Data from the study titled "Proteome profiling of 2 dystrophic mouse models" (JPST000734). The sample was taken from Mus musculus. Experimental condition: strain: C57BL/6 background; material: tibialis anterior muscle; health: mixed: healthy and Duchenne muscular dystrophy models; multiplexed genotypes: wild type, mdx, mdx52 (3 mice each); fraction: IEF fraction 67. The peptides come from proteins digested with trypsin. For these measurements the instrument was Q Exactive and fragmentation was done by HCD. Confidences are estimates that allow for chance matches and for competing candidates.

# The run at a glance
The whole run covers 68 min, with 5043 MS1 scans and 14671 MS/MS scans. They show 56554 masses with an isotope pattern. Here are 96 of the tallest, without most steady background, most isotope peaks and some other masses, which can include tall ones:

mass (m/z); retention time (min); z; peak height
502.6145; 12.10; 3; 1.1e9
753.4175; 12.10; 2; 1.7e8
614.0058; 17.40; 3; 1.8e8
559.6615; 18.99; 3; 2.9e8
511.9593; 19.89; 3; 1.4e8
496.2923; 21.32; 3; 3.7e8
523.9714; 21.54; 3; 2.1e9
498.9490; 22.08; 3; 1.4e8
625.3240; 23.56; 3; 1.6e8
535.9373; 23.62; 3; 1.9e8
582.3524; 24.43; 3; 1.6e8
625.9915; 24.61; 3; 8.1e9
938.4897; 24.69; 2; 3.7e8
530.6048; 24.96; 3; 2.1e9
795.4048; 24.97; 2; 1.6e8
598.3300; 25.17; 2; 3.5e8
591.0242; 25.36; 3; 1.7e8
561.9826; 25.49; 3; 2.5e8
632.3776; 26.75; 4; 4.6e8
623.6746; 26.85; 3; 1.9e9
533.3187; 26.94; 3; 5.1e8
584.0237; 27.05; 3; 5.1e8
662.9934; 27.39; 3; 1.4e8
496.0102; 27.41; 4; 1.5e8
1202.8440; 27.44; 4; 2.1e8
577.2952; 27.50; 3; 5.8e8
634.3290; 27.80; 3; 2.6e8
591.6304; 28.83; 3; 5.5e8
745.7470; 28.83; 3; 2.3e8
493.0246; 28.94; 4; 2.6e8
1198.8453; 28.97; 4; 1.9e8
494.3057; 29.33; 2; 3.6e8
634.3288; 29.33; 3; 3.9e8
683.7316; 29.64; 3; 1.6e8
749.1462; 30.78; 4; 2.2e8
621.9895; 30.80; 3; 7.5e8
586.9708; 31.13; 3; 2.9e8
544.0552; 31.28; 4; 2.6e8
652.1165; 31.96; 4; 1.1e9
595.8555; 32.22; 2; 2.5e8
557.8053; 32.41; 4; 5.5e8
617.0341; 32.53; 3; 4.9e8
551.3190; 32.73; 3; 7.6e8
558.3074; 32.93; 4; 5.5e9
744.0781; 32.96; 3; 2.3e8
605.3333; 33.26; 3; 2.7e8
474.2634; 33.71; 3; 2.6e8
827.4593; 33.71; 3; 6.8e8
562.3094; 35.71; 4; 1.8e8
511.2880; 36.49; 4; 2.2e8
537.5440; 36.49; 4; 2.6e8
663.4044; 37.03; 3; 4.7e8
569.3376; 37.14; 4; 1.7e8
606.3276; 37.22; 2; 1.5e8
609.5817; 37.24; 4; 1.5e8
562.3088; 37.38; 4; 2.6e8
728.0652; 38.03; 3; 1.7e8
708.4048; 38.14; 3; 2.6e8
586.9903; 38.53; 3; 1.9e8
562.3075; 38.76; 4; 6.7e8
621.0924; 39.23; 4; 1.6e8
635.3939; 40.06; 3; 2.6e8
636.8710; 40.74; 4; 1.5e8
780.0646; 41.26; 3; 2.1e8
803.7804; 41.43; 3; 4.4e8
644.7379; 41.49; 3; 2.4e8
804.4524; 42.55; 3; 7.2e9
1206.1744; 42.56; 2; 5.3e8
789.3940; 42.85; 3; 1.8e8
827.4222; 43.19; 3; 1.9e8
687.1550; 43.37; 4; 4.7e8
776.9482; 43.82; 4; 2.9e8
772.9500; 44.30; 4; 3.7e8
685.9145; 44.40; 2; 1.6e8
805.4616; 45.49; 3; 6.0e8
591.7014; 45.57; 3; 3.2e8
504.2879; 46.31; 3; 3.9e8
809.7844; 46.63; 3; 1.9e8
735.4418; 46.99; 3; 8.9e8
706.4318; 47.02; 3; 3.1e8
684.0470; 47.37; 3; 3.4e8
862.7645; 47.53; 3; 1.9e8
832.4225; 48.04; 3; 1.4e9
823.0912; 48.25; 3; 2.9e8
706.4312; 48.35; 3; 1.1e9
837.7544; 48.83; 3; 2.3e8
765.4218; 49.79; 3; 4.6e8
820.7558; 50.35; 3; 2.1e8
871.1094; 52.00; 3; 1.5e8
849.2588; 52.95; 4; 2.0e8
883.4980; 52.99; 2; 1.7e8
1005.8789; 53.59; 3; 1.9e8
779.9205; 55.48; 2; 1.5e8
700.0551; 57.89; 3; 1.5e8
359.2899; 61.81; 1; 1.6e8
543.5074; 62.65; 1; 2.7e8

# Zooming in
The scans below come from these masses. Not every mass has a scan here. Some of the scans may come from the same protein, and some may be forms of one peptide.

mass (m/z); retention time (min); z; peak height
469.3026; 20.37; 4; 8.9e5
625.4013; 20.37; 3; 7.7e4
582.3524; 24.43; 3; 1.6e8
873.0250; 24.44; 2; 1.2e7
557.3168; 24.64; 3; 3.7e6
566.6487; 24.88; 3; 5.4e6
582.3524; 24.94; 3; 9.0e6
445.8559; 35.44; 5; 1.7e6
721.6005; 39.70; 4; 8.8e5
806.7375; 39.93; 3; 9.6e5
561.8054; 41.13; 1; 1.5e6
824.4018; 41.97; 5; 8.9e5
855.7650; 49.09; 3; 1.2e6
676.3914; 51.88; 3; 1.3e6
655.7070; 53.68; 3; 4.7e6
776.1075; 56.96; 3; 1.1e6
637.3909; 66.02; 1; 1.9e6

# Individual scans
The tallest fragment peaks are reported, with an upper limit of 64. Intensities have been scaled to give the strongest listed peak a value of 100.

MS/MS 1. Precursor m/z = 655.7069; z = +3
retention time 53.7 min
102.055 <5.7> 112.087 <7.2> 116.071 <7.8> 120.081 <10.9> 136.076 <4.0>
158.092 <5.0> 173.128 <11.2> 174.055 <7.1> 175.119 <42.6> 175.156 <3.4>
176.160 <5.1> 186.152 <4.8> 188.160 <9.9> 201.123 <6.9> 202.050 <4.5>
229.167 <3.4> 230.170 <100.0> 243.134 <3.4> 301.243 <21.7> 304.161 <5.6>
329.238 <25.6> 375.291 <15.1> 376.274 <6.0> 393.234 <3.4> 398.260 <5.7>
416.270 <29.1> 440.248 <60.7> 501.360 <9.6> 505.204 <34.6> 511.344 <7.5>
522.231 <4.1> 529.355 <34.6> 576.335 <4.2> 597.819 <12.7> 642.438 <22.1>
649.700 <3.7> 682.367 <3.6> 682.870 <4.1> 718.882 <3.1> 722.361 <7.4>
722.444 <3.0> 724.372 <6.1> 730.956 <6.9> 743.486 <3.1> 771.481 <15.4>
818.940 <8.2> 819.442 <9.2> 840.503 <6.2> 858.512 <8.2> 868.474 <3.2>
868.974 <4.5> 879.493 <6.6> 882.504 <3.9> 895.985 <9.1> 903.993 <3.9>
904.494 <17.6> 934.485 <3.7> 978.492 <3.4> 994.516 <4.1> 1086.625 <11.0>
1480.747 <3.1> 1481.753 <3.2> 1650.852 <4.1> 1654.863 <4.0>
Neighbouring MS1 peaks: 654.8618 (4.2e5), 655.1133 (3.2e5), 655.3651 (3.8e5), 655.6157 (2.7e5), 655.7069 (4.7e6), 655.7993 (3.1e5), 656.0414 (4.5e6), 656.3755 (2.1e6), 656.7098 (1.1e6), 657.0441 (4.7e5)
Ion assignments: 175.12 (y1 +R); 304.16 (y2 +E); 522.23 (y3 +W[Dioxidation]); 879.49 (y4 +K[TMT6plex]); 440.25 (y4^2+); 994.52 (y5 +D); 597.82 (y7^2+ +SL); 718.88 (y9^2+ +LE); 818.94 (y11^2+ +SI); 329.24 (b1 +[TMT6plex]-V); 416.27 (b2 +S); 529.36 (b3 +I); 642.44 (b4 +L); 771.48 (b5 +E); 858.51 (b6 +S); 1086.63 (b8 +LD); 722.44 (b9^2+ +K[TMT6plex]); 158.09 (y1-NH3); 505.20 (y3-NH3); 398.26 (b2-H2O); 511.34 (b3-H2O); 840.50 (b6-H2O); 301.24 (a1); 501.36 (a3); 743.49 (a5); 649.70 (precursor-H2O^3+); 173.13 (int. SI-CO); 201.12 (int. SI); 243.13 (int. LE); 576.34 (int. K[TMT6plex]W[Dioxidation]); 102.06 (Imm-E); 112.09 (Imm-R-NH3); 230.17 (cleaved tag); 819.44 (y11^2+ M+1)
First choice: [TMT6plex]-VSILESLDK[TMT6plex]W[Dioxidation]ER, fairly confident
From: cAMP-dependent protein kinase type I-alpha regulatory subunit (Prkar1a, Q9DBC7)

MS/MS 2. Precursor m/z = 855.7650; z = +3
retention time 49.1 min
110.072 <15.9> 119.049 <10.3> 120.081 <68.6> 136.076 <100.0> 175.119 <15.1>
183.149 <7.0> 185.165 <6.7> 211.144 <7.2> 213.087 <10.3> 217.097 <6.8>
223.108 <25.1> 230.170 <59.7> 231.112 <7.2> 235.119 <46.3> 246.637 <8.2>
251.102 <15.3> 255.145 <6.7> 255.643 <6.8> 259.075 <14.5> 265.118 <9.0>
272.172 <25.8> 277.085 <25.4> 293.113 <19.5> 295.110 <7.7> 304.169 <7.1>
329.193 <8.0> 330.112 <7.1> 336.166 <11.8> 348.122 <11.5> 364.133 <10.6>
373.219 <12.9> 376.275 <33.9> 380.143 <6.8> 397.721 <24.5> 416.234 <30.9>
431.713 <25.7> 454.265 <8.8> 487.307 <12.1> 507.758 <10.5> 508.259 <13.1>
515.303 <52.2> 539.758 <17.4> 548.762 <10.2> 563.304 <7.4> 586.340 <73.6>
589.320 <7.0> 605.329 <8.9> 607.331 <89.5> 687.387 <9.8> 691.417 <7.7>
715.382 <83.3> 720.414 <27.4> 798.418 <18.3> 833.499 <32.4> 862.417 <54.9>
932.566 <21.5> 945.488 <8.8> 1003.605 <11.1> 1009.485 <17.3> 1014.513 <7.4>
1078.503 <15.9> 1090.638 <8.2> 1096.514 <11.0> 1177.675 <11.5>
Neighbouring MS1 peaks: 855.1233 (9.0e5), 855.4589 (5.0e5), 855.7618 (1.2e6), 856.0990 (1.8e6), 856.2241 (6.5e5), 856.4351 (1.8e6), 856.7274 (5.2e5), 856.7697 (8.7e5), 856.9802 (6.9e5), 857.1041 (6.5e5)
Ion assignments: 175.12 (y1 +R); 272.17 (y2 +P); 373.22 (y3 +T); 255.64 (y4^2+ +H); 607.33 (y5 +P); 304.17 (y5^2+); 720.41 (y6 +L); 833.50 (y7 +I); 932.57 (y8 +V); 1003.61 (y9 +A); 1090.64 (y10 +S); 1177.68 (y11 +S); 416.23 (b2 +[TMT6plex]-GE); 515.30 (b3 +V); 586.34 (b4 +A); 715.38 (b5 +E); 862.42 (b6 +M[Oxidation]); 1009.49 (b7 +F); 1096.51 (b8 +S); 255.15 (y2-NH3); 246.64 (y4-H2O^2+); 589.32 (y5-H2O); 798.42 (b6-CH4SO); 945.49 (b7-CH4SO); 1078.50 (b8-H2O); 487.31 (a3); 687.39 (a5); 183.15 (int. LP-CO); 211.14 (int. LP); 223.11 (int. SY-CO); 235.12 (int. PH); 251.10 (int. SY); 259.08 (int. EM[Oxidation]-H2O); 265.12 (int. YE-CO); 277.09 (int. EM[Oxidation]); 293.11 (int. YE); 295.11 (int. M[Oxidation]F); 330.11 (int. AEM[Oxidation]-H2O); 336.17 (int. PHT); 348.12 (int. AEM[Oxidation]); 380.14 (int. SYE); 110.07 (Imm-H); 120.08 (Imm-F); 136.08 (Imm-Y); 230.17 (cleaved tag)
First choice: [TMT6plex]-GEVAEM[Oxidation]FSYESSAVILPHTPR, confident
From: Histocompatibility 13 (H13, A3KGR9)

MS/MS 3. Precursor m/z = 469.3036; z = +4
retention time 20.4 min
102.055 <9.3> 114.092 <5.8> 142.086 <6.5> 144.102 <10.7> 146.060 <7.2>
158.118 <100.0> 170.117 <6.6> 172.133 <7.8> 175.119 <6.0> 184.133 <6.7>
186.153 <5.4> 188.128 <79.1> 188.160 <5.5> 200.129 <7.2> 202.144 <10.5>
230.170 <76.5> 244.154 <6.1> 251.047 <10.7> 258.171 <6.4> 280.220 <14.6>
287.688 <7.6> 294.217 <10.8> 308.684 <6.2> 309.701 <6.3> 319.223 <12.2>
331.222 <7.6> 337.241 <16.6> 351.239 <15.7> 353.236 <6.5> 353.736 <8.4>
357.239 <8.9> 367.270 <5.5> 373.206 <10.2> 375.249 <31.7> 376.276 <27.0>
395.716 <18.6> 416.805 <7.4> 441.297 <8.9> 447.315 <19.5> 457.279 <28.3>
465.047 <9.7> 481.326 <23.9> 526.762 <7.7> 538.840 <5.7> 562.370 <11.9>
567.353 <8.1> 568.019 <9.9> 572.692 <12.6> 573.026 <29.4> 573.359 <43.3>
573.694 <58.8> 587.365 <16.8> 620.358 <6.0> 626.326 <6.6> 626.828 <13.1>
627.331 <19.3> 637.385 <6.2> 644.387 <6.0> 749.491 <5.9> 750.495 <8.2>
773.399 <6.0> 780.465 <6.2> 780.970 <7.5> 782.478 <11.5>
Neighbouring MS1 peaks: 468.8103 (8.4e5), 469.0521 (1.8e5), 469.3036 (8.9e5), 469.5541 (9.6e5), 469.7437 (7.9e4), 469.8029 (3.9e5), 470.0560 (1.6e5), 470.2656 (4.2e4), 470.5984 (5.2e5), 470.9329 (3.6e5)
Ion assignments: 376.28 (y1 +K[TMT6plex]); 367.27 (y2^2+ +K[TMT6plex]); 416.81 (y3^2+ +V); 481.33 (y4^2+ +E); 538.84 (y5^2+ +D); 587.37 (y6^2+ +P); 644.39 (y7^2+ +N); 294.22 (b1^2+ +[TMT6plex]-K[TMT6plex]); 351.24 (b2^2+ +N); 457.28 (b4^2+ +PD); 465.05 (precursor-NH3^4+); 102.06 (Imm-E); 230.17 (cleaved tag)
First choice: [TMT6plex]-K[TMT6plex]NPDEVK[TMT6plex]K[TMT6plex], confident
From: Parvalbumin alpha (Pvalb, P32848)

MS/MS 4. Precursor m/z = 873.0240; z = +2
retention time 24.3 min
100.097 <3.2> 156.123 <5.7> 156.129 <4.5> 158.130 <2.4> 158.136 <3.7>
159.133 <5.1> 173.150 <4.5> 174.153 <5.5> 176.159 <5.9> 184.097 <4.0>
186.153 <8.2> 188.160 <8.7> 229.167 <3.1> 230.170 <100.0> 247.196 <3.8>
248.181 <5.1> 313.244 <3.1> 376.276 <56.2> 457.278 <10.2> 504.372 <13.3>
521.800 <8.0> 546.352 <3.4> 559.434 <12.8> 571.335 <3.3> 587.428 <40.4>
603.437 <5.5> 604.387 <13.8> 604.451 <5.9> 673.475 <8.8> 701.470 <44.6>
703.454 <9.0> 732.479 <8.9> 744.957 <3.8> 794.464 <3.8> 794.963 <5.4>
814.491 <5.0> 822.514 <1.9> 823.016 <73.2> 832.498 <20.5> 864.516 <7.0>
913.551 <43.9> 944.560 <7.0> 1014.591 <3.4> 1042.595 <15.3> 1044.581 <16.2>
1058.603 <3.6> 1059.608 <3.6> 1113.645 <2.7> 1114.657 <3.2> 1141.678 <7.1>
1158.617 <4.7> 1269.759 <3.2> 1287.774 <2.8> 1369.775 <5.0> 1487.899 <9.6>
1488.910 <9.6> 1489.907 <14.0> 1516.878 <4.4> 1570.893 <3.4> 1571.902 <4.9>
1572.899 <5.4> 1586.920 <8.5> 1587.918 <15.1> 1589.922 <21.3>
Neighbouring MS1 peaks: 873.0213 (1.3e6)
Ion assignments: 376.28 (y1 +K[TMT6plex]); 604.39 (y2 +K[Succinyl]); 703.45 (y3 +V); 832.50 (y4 +E); 1044.58 (y6 +PD); 1158.62 (y7 +N); 587.43 (b1 +[TMT6plex]-K[TMT6plex]); 701.47 (b2 +N); 913.55 (b4 +PD); 457.28 (b4^2+); 1042.60 (b5 +E); 521.80 (b5^2+); 571.34 (b6^2+ +V); 1369.78 (b7 +K[Succinyl]); 814.49 (y4-H2O); 559.43 (a1); 673.48 (a2); 864.52 (precursor-NH3^2+); 230.17 (cleaved tag)
First choice: [TMT6plex]-K[TMT6plex]NPDEVK[Succinyl]K[TMT6plex], fairly confident
From: Parvalbumin alpha (Pvalb, P32848)

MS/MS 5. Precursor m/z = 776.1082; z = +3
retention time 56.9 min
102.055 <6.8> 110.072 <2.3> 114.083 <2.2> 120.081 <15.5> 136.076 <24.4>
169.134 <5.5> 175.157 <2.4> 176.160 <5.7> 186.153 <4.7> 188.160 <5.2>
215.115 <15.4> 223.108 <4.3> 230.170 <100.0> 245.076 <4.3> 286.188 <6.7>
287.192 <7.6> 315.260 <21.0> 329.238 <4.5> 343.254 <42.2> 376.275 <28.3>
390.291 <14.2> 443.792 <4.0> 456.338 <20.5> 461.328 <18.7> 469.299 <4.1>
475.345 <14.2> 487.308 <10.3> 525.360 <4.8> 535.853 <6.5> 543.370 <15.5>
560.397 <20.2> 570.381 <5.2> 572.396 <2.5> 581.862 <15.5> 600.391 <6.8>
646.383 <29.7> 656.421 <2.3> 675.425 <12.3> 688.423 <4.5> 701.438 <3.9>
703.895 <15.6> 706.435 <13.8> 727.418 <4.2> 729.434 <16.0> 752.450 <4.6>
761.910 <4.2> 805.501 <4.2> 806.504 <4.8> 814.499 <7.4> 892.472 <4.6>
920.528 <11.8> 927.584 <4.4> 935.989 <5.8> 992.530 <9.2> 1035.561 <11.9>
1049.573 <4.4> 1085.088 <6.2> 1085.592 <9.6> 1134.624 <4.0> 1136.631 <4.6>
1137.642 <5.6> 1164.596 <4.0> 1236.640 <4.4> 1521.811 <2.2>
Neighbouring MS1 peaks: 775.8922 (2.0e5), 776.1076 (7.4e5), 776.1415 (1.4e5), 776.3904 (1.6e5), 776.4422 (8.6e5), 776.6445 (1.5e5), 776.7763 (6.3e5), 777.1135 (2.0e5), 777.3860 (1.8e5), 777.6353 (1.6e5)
Ion assignments: -
First choice: unidentified

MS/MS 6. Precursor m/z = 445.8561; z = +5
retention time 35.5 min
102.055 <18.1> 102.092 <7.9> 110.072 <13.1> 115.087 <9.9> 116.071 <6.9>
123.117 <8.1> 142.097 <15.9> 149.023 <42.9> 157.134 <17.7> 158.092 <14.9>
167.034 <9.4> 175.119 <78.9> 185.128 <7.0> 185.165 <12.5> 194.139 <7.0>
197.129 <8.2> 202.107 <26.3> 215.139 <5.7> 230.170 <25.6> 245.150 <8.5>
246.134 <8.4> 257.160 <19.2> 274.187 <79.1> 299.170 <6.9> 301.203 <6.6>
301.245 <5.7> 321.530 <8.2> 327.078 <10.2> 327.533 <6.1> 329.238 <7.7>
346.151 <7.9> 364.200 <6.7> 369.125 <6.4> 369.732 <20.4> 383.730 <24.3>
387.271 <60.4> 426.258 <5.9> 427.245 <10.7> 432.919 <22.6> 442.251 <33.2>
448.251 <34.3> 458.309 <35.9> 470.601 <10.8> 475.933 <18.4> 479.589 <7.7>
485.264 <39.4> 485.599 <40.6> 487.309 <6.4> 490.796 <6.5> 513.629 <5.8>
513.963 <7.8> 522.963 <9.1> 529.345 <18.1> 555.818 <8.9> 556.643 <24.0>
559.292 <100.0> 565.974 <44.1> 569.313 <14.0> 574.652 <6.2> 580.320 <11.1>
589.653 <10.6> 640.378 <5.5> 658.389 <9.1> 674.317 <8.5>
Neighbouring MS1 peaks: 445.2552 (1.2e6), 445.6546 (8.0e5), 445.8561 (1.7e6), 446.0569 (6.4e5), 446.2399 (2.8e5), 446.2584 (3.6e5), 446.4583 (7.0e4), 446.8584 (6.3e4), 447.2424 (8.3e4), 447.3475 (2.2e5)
Ion assignments: 175.12 (y1 +R); 274.19 (y2 +V); 387.27 (y3 +I); 194.14 (y3^2+); 458.31 (y4 +A); 529.35 (y5 +A); 658.39 (y6 +E); 329.24 (b1 +[TMT6plex]-V); 559.29 (b3 +DD); 674.32 (b4 +D); 442.25 (b7^3+ +RK[TMT6plex]H); 485.26 (b8^3+ +E); 522.96 (b9^3+ +I); 565.97 (b10^3+ +E); 589.65 (b11^3+ +A); 158.09 (y1-NH3); 257.16 (y2-NH3); 640.38 (y6-H2O); 426.26 (b2-H2O); 301.25 (a1); 157.13 (int. AI-CO); 185.13 (int. AI); 102.06 (Imm-E); 110.07 (Imm-H); 230.17 (cleaved tag); 485.60 (b8^3+ M+1)
First choice: [TMT6plex]-VDDDRK[TMT6plex]HEIEAAIVR as its M+1 isotope, confident
From: Cullin-3 (Cul3, Q9JLV5)

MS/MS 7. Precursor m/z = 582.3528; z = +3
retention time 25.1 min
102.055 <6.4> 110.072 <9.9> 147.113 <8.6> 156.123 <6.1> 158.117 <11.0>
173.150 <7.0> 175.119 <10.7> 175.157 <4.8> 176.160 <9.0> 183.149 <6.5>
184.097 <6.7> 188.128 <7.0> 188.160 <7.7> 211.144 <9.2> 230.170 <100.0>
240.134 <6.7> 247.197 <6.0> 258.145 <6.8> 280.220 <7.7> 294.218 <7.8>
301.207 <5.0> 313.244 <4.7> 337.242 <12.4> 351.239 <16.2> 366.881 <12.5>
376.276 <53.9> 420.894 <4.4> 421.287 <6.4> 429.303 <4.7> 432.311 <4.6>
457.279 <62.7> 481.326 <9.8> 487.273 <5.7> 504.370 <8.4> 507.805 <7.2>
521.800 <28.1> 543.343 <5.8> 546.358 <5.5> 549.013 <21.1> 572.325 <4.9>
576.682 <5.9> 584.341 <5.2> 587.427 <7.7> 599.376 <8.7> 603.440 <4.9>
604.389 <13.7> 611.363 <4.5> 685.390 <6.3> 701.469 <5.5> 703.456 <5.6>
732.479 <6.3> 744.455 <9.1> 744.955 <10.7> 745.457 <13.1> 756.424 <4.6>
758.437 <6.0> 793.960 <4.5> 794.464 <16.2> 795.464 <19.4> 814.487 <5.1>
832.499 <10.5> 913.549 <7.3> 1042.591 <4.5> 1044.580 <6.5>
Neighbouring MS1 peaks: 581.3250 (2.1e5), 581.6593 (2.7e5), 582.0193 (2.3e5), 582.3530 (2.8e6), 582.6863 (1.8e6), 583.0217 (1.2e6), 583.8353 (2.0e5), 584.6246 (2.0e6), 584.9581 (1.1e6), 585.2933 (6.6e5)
The same neutral mass as scan 4, in a different charge state. Shared peaks include that scan's b4^2+, b5, b5^2+, y1, y2, y3, y4 and y6.
Ion assignments: 376.28 (y1 +K[TMT6plex]); 604.39 (y2 +K[Succinyl]); 703.46 (y3 +V); 832.50 (y4 +E); 1044.58 (y6 +PD); 587.43 (b1 +[TMT6plex]-K[TMT6plex]); 294.22 (b1^2+); 701.47 (b2 +N); 351.24 (b2^2+); 913.55 (b4 +PD); 457.28 (b4^2+); 1042.59 (b5 +E); 521.80 (b5^2+); 685.39 (b7^2+ +VK[Succinyl]); 814.49 (y4-H2O); 576.68 (precursor-NH3^3+); 102.06 (Imm-E); 230.17 (cleaved tag)
First choice: [TMT6plex]-K[TMT6plex]NPDEVK[Succinyl]K[TMT6plex], fairly confident
From: Parvalbumin alpha (Pvalb, P32848)

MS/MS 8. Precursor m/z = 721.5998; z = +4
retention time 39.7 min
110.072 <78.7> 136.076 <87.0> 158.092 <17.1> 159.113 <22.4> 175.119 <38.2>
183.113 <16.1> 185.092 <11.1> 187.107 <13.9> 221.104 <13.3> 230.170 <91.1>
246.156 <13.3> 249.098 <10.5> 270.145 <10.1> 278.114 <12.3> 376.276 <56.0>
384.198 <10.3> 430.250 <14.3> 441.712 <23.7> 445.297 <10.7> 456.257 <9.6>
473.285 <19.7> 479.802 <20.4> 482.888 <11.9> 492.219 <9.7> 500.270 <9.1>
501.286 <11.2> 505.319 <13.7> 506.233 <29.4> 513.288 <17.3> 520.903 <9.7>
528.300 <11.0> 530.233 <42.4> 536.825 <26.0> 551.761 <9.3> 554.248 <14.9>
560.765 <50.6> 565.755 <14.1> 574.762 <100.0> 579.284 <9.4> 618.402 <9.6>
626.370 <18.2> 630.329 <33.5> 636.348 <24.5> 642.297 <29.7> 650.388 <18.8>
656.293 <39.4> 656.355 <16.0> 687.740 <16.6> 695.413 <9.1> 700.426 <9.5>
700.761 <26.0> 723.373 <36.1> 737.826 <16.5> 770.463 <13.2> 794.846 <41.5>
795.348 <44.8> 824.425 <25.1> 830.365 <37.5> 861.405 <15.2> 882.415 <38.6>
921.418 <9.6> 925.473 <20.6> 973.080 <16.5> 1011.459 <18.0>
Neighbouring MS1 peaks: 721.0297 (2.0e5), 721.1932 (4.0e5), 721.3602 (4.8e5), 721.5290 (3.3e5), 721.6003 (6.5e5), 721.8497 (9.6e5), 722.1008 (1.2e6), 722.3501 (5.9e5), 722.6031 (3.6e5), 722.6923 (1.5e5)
Ion assignments: 175.12 (y1 +R); 246.16 (y2 +A); 473.29 (y4 +NL); 636.35 (y5 +Y); 723.37 (y6 +S); 824.43 (y7 +T); 925.47 (y8 +T); 430.25 (b2 +[TMT6plex]-AE); 501.29 (b3 +A); 630.33 (b4 +E); 384.20 (b5^2+ +H); 882.42 (b6 +D); 441.71 (b6^2+); 1011.46 (b7 +E); 506.23 (b7^2+); 574.76 (b8^2+ +H); 656.29 (b9^2+ +Y); 737.83 (b10^2+ +Y); 492.22 (b10^3+); 794.85 (b11^2+ +N); 530.23 (b11^3+); 830.37 (b12^2+ +A); 158.09 (y1-NH3); 456.26 (y4-NH3); 565.76 (b8-H2O^2+); 921.42 (b14-H2O^2+); 159.11 (int. SV-CO); 187.11 (int. SV); 278.11 (int. YN); 110.07 (Imm-H); 136.08 (Imm-Y); 230.17 (cleaved tag); 795.35 (b11^2+ M+1)
First choice: [TMT6plex]-AEAEHDEHYYNAISVTTSYNLAR, confident
From: RNA polymerase-associated protein CTR9 homolog (Ctr9, Q62018)

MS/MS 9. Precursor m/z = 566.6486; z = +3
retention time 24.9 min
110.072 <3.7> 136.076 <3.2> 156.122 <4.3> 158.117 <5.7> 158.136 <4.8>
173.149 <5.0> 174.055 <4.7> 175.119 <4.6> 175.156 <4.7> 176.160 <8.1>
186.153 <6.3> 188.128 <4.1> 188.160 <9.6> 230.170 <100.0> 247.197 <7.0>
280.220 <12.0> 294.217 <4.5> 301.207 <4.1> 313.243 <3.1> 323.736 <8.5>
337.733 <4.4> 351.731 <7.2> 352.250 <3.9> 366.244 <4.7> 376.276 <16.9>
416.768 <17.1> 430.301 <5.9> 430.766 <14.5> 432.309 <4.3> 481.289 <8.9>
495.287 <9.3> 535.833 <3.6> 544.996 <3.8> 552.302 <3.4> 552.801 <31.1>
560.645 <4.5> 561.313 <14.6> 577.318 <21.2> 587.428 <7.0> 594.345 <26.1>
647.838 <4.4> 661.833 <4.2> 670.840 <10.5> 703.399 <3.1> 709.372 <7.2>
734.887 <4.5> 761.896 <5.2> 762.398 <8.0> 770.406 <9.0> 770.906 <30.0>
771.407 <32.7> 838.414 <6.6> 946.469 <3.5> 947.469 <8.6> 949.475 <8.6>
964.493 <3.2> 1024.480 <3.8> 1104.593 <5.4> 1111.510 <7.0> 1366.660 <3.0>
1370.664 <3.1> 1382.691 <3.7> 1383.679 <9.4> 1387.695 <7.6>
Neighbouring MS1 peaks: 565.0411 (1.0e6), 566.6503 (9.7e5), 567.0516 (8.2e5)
Ion assignments: 376.28 (y1 +K[TMT6plex]); 594.35 (y2 +W[Dioxidation]); 709.37 (y3 +D); 838.41 (y4 +E); 1024.48 (y6 +GE); 1111.51 (y7 +S); 587.43 (b1 +[TMT6plex]-K[TMT6plex]); 294.22 (b1^2+); 337.73 (b2^2+ +S); 366.24 (b3^2+ +G); 430.77 (b4^2+ +E); 495.29 (b5^2+ +E); 1104.59 (b6 +D); 552.80 (b6^2+); 661.83 (b7^2+ +W[Dioxidation]); 577.32 (y2-NH3); 560.65 (precursor-H2O^3+); 230.17 (cleaved tag)
First choice: [TMT6plex]-K[TMT6plex]SGEEDW[Dioxidation]K[TMT6plex], fairly confident
From: Supervillin (Svil, Q8K4L3)

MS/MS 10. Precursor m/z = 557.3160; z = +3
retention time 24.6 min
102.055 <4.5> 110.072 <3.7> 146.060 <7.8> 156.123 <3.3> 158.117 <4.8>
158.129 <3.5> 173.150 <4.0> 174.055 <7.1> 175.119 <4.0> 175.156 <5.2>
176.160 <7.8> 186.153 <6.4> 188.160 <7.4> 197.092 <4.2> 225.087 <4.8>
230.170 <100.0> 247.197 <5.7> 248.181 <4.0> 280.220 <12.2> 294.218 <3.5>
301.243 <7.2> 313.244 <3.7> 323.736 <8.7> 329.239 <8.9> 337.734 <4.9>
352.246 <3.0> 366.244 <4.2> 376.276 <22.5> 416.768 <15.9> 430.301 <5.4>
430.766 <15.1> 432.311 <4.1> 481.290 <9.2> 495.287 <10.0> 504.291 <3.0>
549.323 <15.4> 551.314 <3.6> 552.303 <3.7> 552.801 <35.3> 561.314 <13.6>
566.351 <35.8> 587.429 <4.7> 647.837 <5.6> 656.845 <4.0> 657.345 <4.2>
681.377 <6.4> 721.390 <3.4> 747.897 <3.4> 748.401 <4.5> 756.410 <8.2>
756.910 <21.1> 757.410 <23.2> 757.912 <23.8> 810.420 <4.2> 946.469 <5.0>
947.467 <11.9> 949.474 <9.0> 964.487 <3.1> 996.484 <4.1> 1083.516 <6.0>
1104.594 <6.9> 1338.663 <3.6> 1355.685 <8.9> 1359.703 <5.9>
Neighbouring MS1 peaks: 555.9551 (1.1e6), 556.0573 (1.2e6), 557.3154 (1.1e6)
Compared with scan 9, this peptide measures about 28.00 Da lighter. The peaks in common include scan 9's b1^2+, b2^2+, b3^2+, b4^2+, b5^2+, b6, b6^2+ and y1. Shifted by that mass, divided by the ion's charge: scan 9's b7^2+ to 647.84, y2 to 566.35, y3 to 681.38, y4 to 810.42, y6 to 996.48.
Ion assignments: 376.28 (y1 +K[TMT6plex]); 566.35 (y2 +W[Trp->Kynurenin]); 681.38 (y3 +D); 810.42 (y4 +E); 996.48 (y6 +GE); 1083.52 (y7 +S); 587.43 (b1 +[TMT6plex]-K[TMT6plex]); 294.22 (b1^2+); 337.73 (b2^2+ +S); 366.24 (b3^2+ +G); 430.77 (b4^2+ +E); 495.29 (b5^2+ +E); 1104.59 (b6 +D); 552.80 (b6^2+); 647.84 (b7^2+ +W[Trp->Kynurenin]); 549.32 (y2-NH3); 551.31 (precursor-H2O^3+); 102.06 (Imm-E); 230.17 (cleaved tag)
First choice: [TMT6plex]-K[TMT6plex]SGEEDW[Trp->Kynurenin]K[TMT6plex], fairly confident
From: Supervillin (Svil, Q8K4L3)

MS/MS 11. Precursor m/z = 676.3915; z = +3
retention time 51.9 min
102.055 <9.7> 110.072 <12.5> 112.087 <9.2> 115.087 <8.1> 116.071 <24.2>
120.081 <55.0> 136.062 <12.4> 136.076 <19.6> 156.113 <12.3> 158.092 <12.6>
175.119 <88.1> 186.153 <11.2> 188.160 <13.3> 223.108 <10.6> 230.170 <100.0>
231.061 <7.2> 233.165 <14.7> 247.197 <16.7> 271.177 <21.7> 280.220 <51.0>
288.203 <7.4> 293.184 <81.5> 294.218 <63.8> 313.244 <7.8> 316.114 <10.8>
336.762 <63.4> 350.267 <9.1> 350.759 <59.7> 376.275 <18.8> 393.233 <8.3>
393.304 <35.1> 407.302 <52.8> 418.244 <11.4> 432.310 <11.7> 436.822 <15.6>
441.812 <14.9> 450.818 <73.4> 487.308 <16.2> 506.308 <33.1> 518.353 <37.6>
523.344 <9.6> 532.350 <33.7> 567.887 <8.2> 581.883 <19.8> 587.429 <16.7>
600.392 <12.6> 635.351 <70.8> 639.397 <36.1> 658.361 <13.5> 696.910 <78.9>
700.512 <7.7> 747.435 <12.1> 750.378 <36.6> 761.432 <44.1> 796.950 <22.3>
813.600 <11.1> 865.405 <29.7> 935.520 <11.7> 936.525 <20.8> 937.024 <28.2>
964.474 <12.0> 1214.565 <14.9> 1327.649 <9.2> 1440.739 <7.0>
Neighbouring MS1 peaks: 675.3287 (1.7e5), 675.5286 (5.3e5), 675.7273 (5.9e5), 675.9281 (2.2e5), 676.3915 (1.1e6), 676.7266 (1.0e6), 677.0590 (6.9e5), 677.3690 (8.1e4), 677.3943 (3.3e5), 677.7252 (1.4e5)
Ion assignments: 175.12 (y1 +R); 288.20 (y2 +I); 506.31 (y4 +AF); 635.35 (y5 +E); 750.38 (y6 +D); 865.41 (y7 +D); 964.47 (y8 +V); 1214.57 (y10 +SY); 1327.65 (y11 +L); 1440.74 (y12 +L); 587.43 (b1 +[TMT6plex]-K[TMT6plex]); 294.22 (b1^2+); 700.51 (b2 +L); 350.76 (b2^2+); 813.60 (b3 +L); 407.30 (b3^2+); 450.82 (b4^2+ +S); 532.35 (b5^2+ +Y); 581.88 (b6^2+ +V); 639.40 (b7^2+ +D); 696.91 (b8^2+ +D); 761.43 (b9^2+ +E); 796.95 (b10^2+ +A); 158.09 (y1-NH3); 271.18 (y2-NH3); 418.24 (y3-NH3); 441.81 (b4-H2O^2+); 523.34 (b5-H2O^2+); 231.06 (int. DD); 316.11 (int. DEA); 102.06 (Imm-E); 112.09 (Imm-R-NH3); 120.08 (Imm-F); 136.08 (Imm-Y); 230.17 (cleaved tag)
First choice: [TMT6plex]-K[TMT6plex]LLSYVDDEAFIR, confident
From: Glycogen phosphorylase, muscle form (Pygm, Q9WUB3)

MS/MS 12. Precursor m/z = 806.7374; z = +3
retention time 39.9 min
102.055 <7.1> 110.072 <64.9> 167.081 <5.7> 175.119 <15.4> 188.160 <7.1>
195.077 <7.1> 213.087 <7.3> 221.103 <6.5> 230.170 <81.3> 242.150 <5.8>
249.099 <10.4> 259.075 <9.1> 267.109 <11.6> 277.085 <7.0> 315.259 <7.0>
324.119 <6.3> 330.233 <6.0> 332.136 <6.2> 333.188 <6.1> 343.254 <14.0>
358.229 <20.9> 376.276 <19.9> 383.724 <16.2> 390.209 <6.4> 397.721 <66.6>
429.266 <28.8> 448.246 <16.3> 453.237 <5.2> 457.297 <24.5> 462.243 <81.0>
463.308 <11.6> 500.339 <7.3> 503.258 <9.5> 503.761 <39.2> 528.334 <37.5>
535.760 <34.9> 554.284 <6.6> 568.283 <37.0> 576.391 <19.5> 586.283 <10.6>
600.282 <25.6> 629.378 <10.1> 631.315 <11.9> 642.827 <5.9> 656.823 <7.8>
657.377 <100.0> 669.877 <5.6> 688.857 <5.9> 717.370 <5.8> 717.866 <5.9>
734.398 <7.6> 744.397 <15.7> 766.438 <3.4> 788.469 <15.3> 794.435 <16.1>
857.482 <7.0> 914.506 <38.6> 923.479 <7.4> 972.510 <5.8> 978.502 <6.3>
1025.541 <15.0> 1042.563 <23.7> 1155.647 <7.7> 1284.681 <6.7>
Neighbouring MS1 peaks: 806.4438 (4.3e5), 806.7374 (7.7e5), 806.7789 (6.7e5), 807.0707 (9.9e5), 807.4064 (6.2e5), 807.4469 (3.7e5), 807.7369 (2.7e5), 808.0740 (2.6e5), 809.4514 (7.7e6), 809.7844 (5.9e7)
Ion assignments: 175.12 (y1 +R); 333.19 (y3 +GT); 978.50 (y9); 358.23 (b1 +[TMT6plex]-Q); 429.27 (b2 +A); 528.33 (b3 +V); 657.38 (b4 +E); 794.44 (b5 +H); 397.72 (b5^2+); 923.48 (b6 +E); 462.24 (b6^2+); 535.76 (b7^2+ +M[Oxidation]); 600.28 (b8^2+ +E); 656.82 (b9^2+ +I); 503.26 (y5-CH4SO); 631.32 (y6-CH4SO); 744.40 (y7-CH4SO); 857.48 (y8-CH4SO); 914.51 (y9-CH4SO); 1042.56 (y10-CH4SO); 1155.65 (y11-CH4SO); 1284.68 (y12-CH4SO); 453.24 (b6-H2O^2+); 330.23 (a1); 500.34 (a3); 629.38 (a4); 766.44 (a5); 242.15 (int. IQ); 249.10 (int. EH-H2O); 259.08 (int. EM[Oxidation]-H2O); 267.11 (int. EH); 277.09 (int. EM[Oxidation]); 102.06 (Imm-E); 110.07 (Imm-H); 230.17 (cleaved tag)
First choice: [TMT6plex]-QAVEHEM[Oxidation]EIQGLLQSM[Oxidation]GTR, confident
From: Myomegalin (Pde4dip, Q80YT7)

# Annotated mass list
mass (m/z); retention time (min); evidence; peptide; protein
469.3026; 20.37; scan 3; [TMT6plex]-K[TMT6plex]NPDEVK[TMT6plex]K[TMT6plex]; Pvalb
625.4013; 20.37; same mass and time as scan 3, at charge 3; [TMT6plex]-K[TMT6plex]NPDEVK[TMT6plex]K[TMT6plex]; Pvalb
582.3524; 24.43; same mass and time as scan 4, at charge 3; [TMT6plex]-K[TMT6plex]NPDEVK[Succinyl]K[TMT6plex]; Pvalb
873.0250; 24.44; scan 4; [TMT6plex]-K[TMT6plex]NPDEVK[Succinyl]K[TMT6plex]; Pvalb
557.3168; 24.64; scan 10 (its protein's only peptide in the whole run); [TMT6plex]-K[TMT6plex]SGEEDW[Trp->Kynurenin]K[TMT6plex]; Svil (rests on one peptide)
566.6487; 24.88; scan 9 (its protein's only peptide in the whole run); [TMT6plex]-K[TMT6plex]SGEEDW[Dioxidation]K[TMT6plex]; Svil (rests on one peptide)
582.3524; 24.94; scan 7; [TMT6plex]-K[TMT6plex]NPDEVK[Succinyl]K[TMT6plex]; Pvalb
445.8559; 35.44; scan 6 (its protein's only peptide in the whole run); [TMT6plex]-VDDDRK[TMT6plex]HEIEAAIVR as its M+1 isotope; Cul3 (rests on one peptide)
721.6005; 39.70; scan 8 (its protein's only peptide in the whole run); [TMT6plex]-AEAEHDEHYYNAISVTTSYNLAR; Ctr9 (rests on one peptide)
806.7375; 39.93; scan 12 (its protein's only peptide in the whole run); [TMT6plex]-QAVEHEM[Oxidation]EIQGLLQSM[Oxidation]GTR; Pde4dip (rests on one peptide)
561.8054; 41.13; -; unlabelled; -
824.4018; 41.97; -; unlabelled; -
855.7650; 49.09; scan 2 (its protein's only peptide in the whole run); [TMT6plex]-GEVAEM[Oxidation]FSYESSAVILPHTPR; H13 (rests on one peptide)
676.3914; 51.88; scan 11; [TMT6plex]-K[TMT6plex]LLSYVDDEAFIR; Pygm
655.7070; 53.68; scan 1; [TMT6plex]-VSILESLDK[TMT6plex]W[Dioxidation]ER; Prkar1a
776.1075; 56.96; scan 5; unlabelled; -
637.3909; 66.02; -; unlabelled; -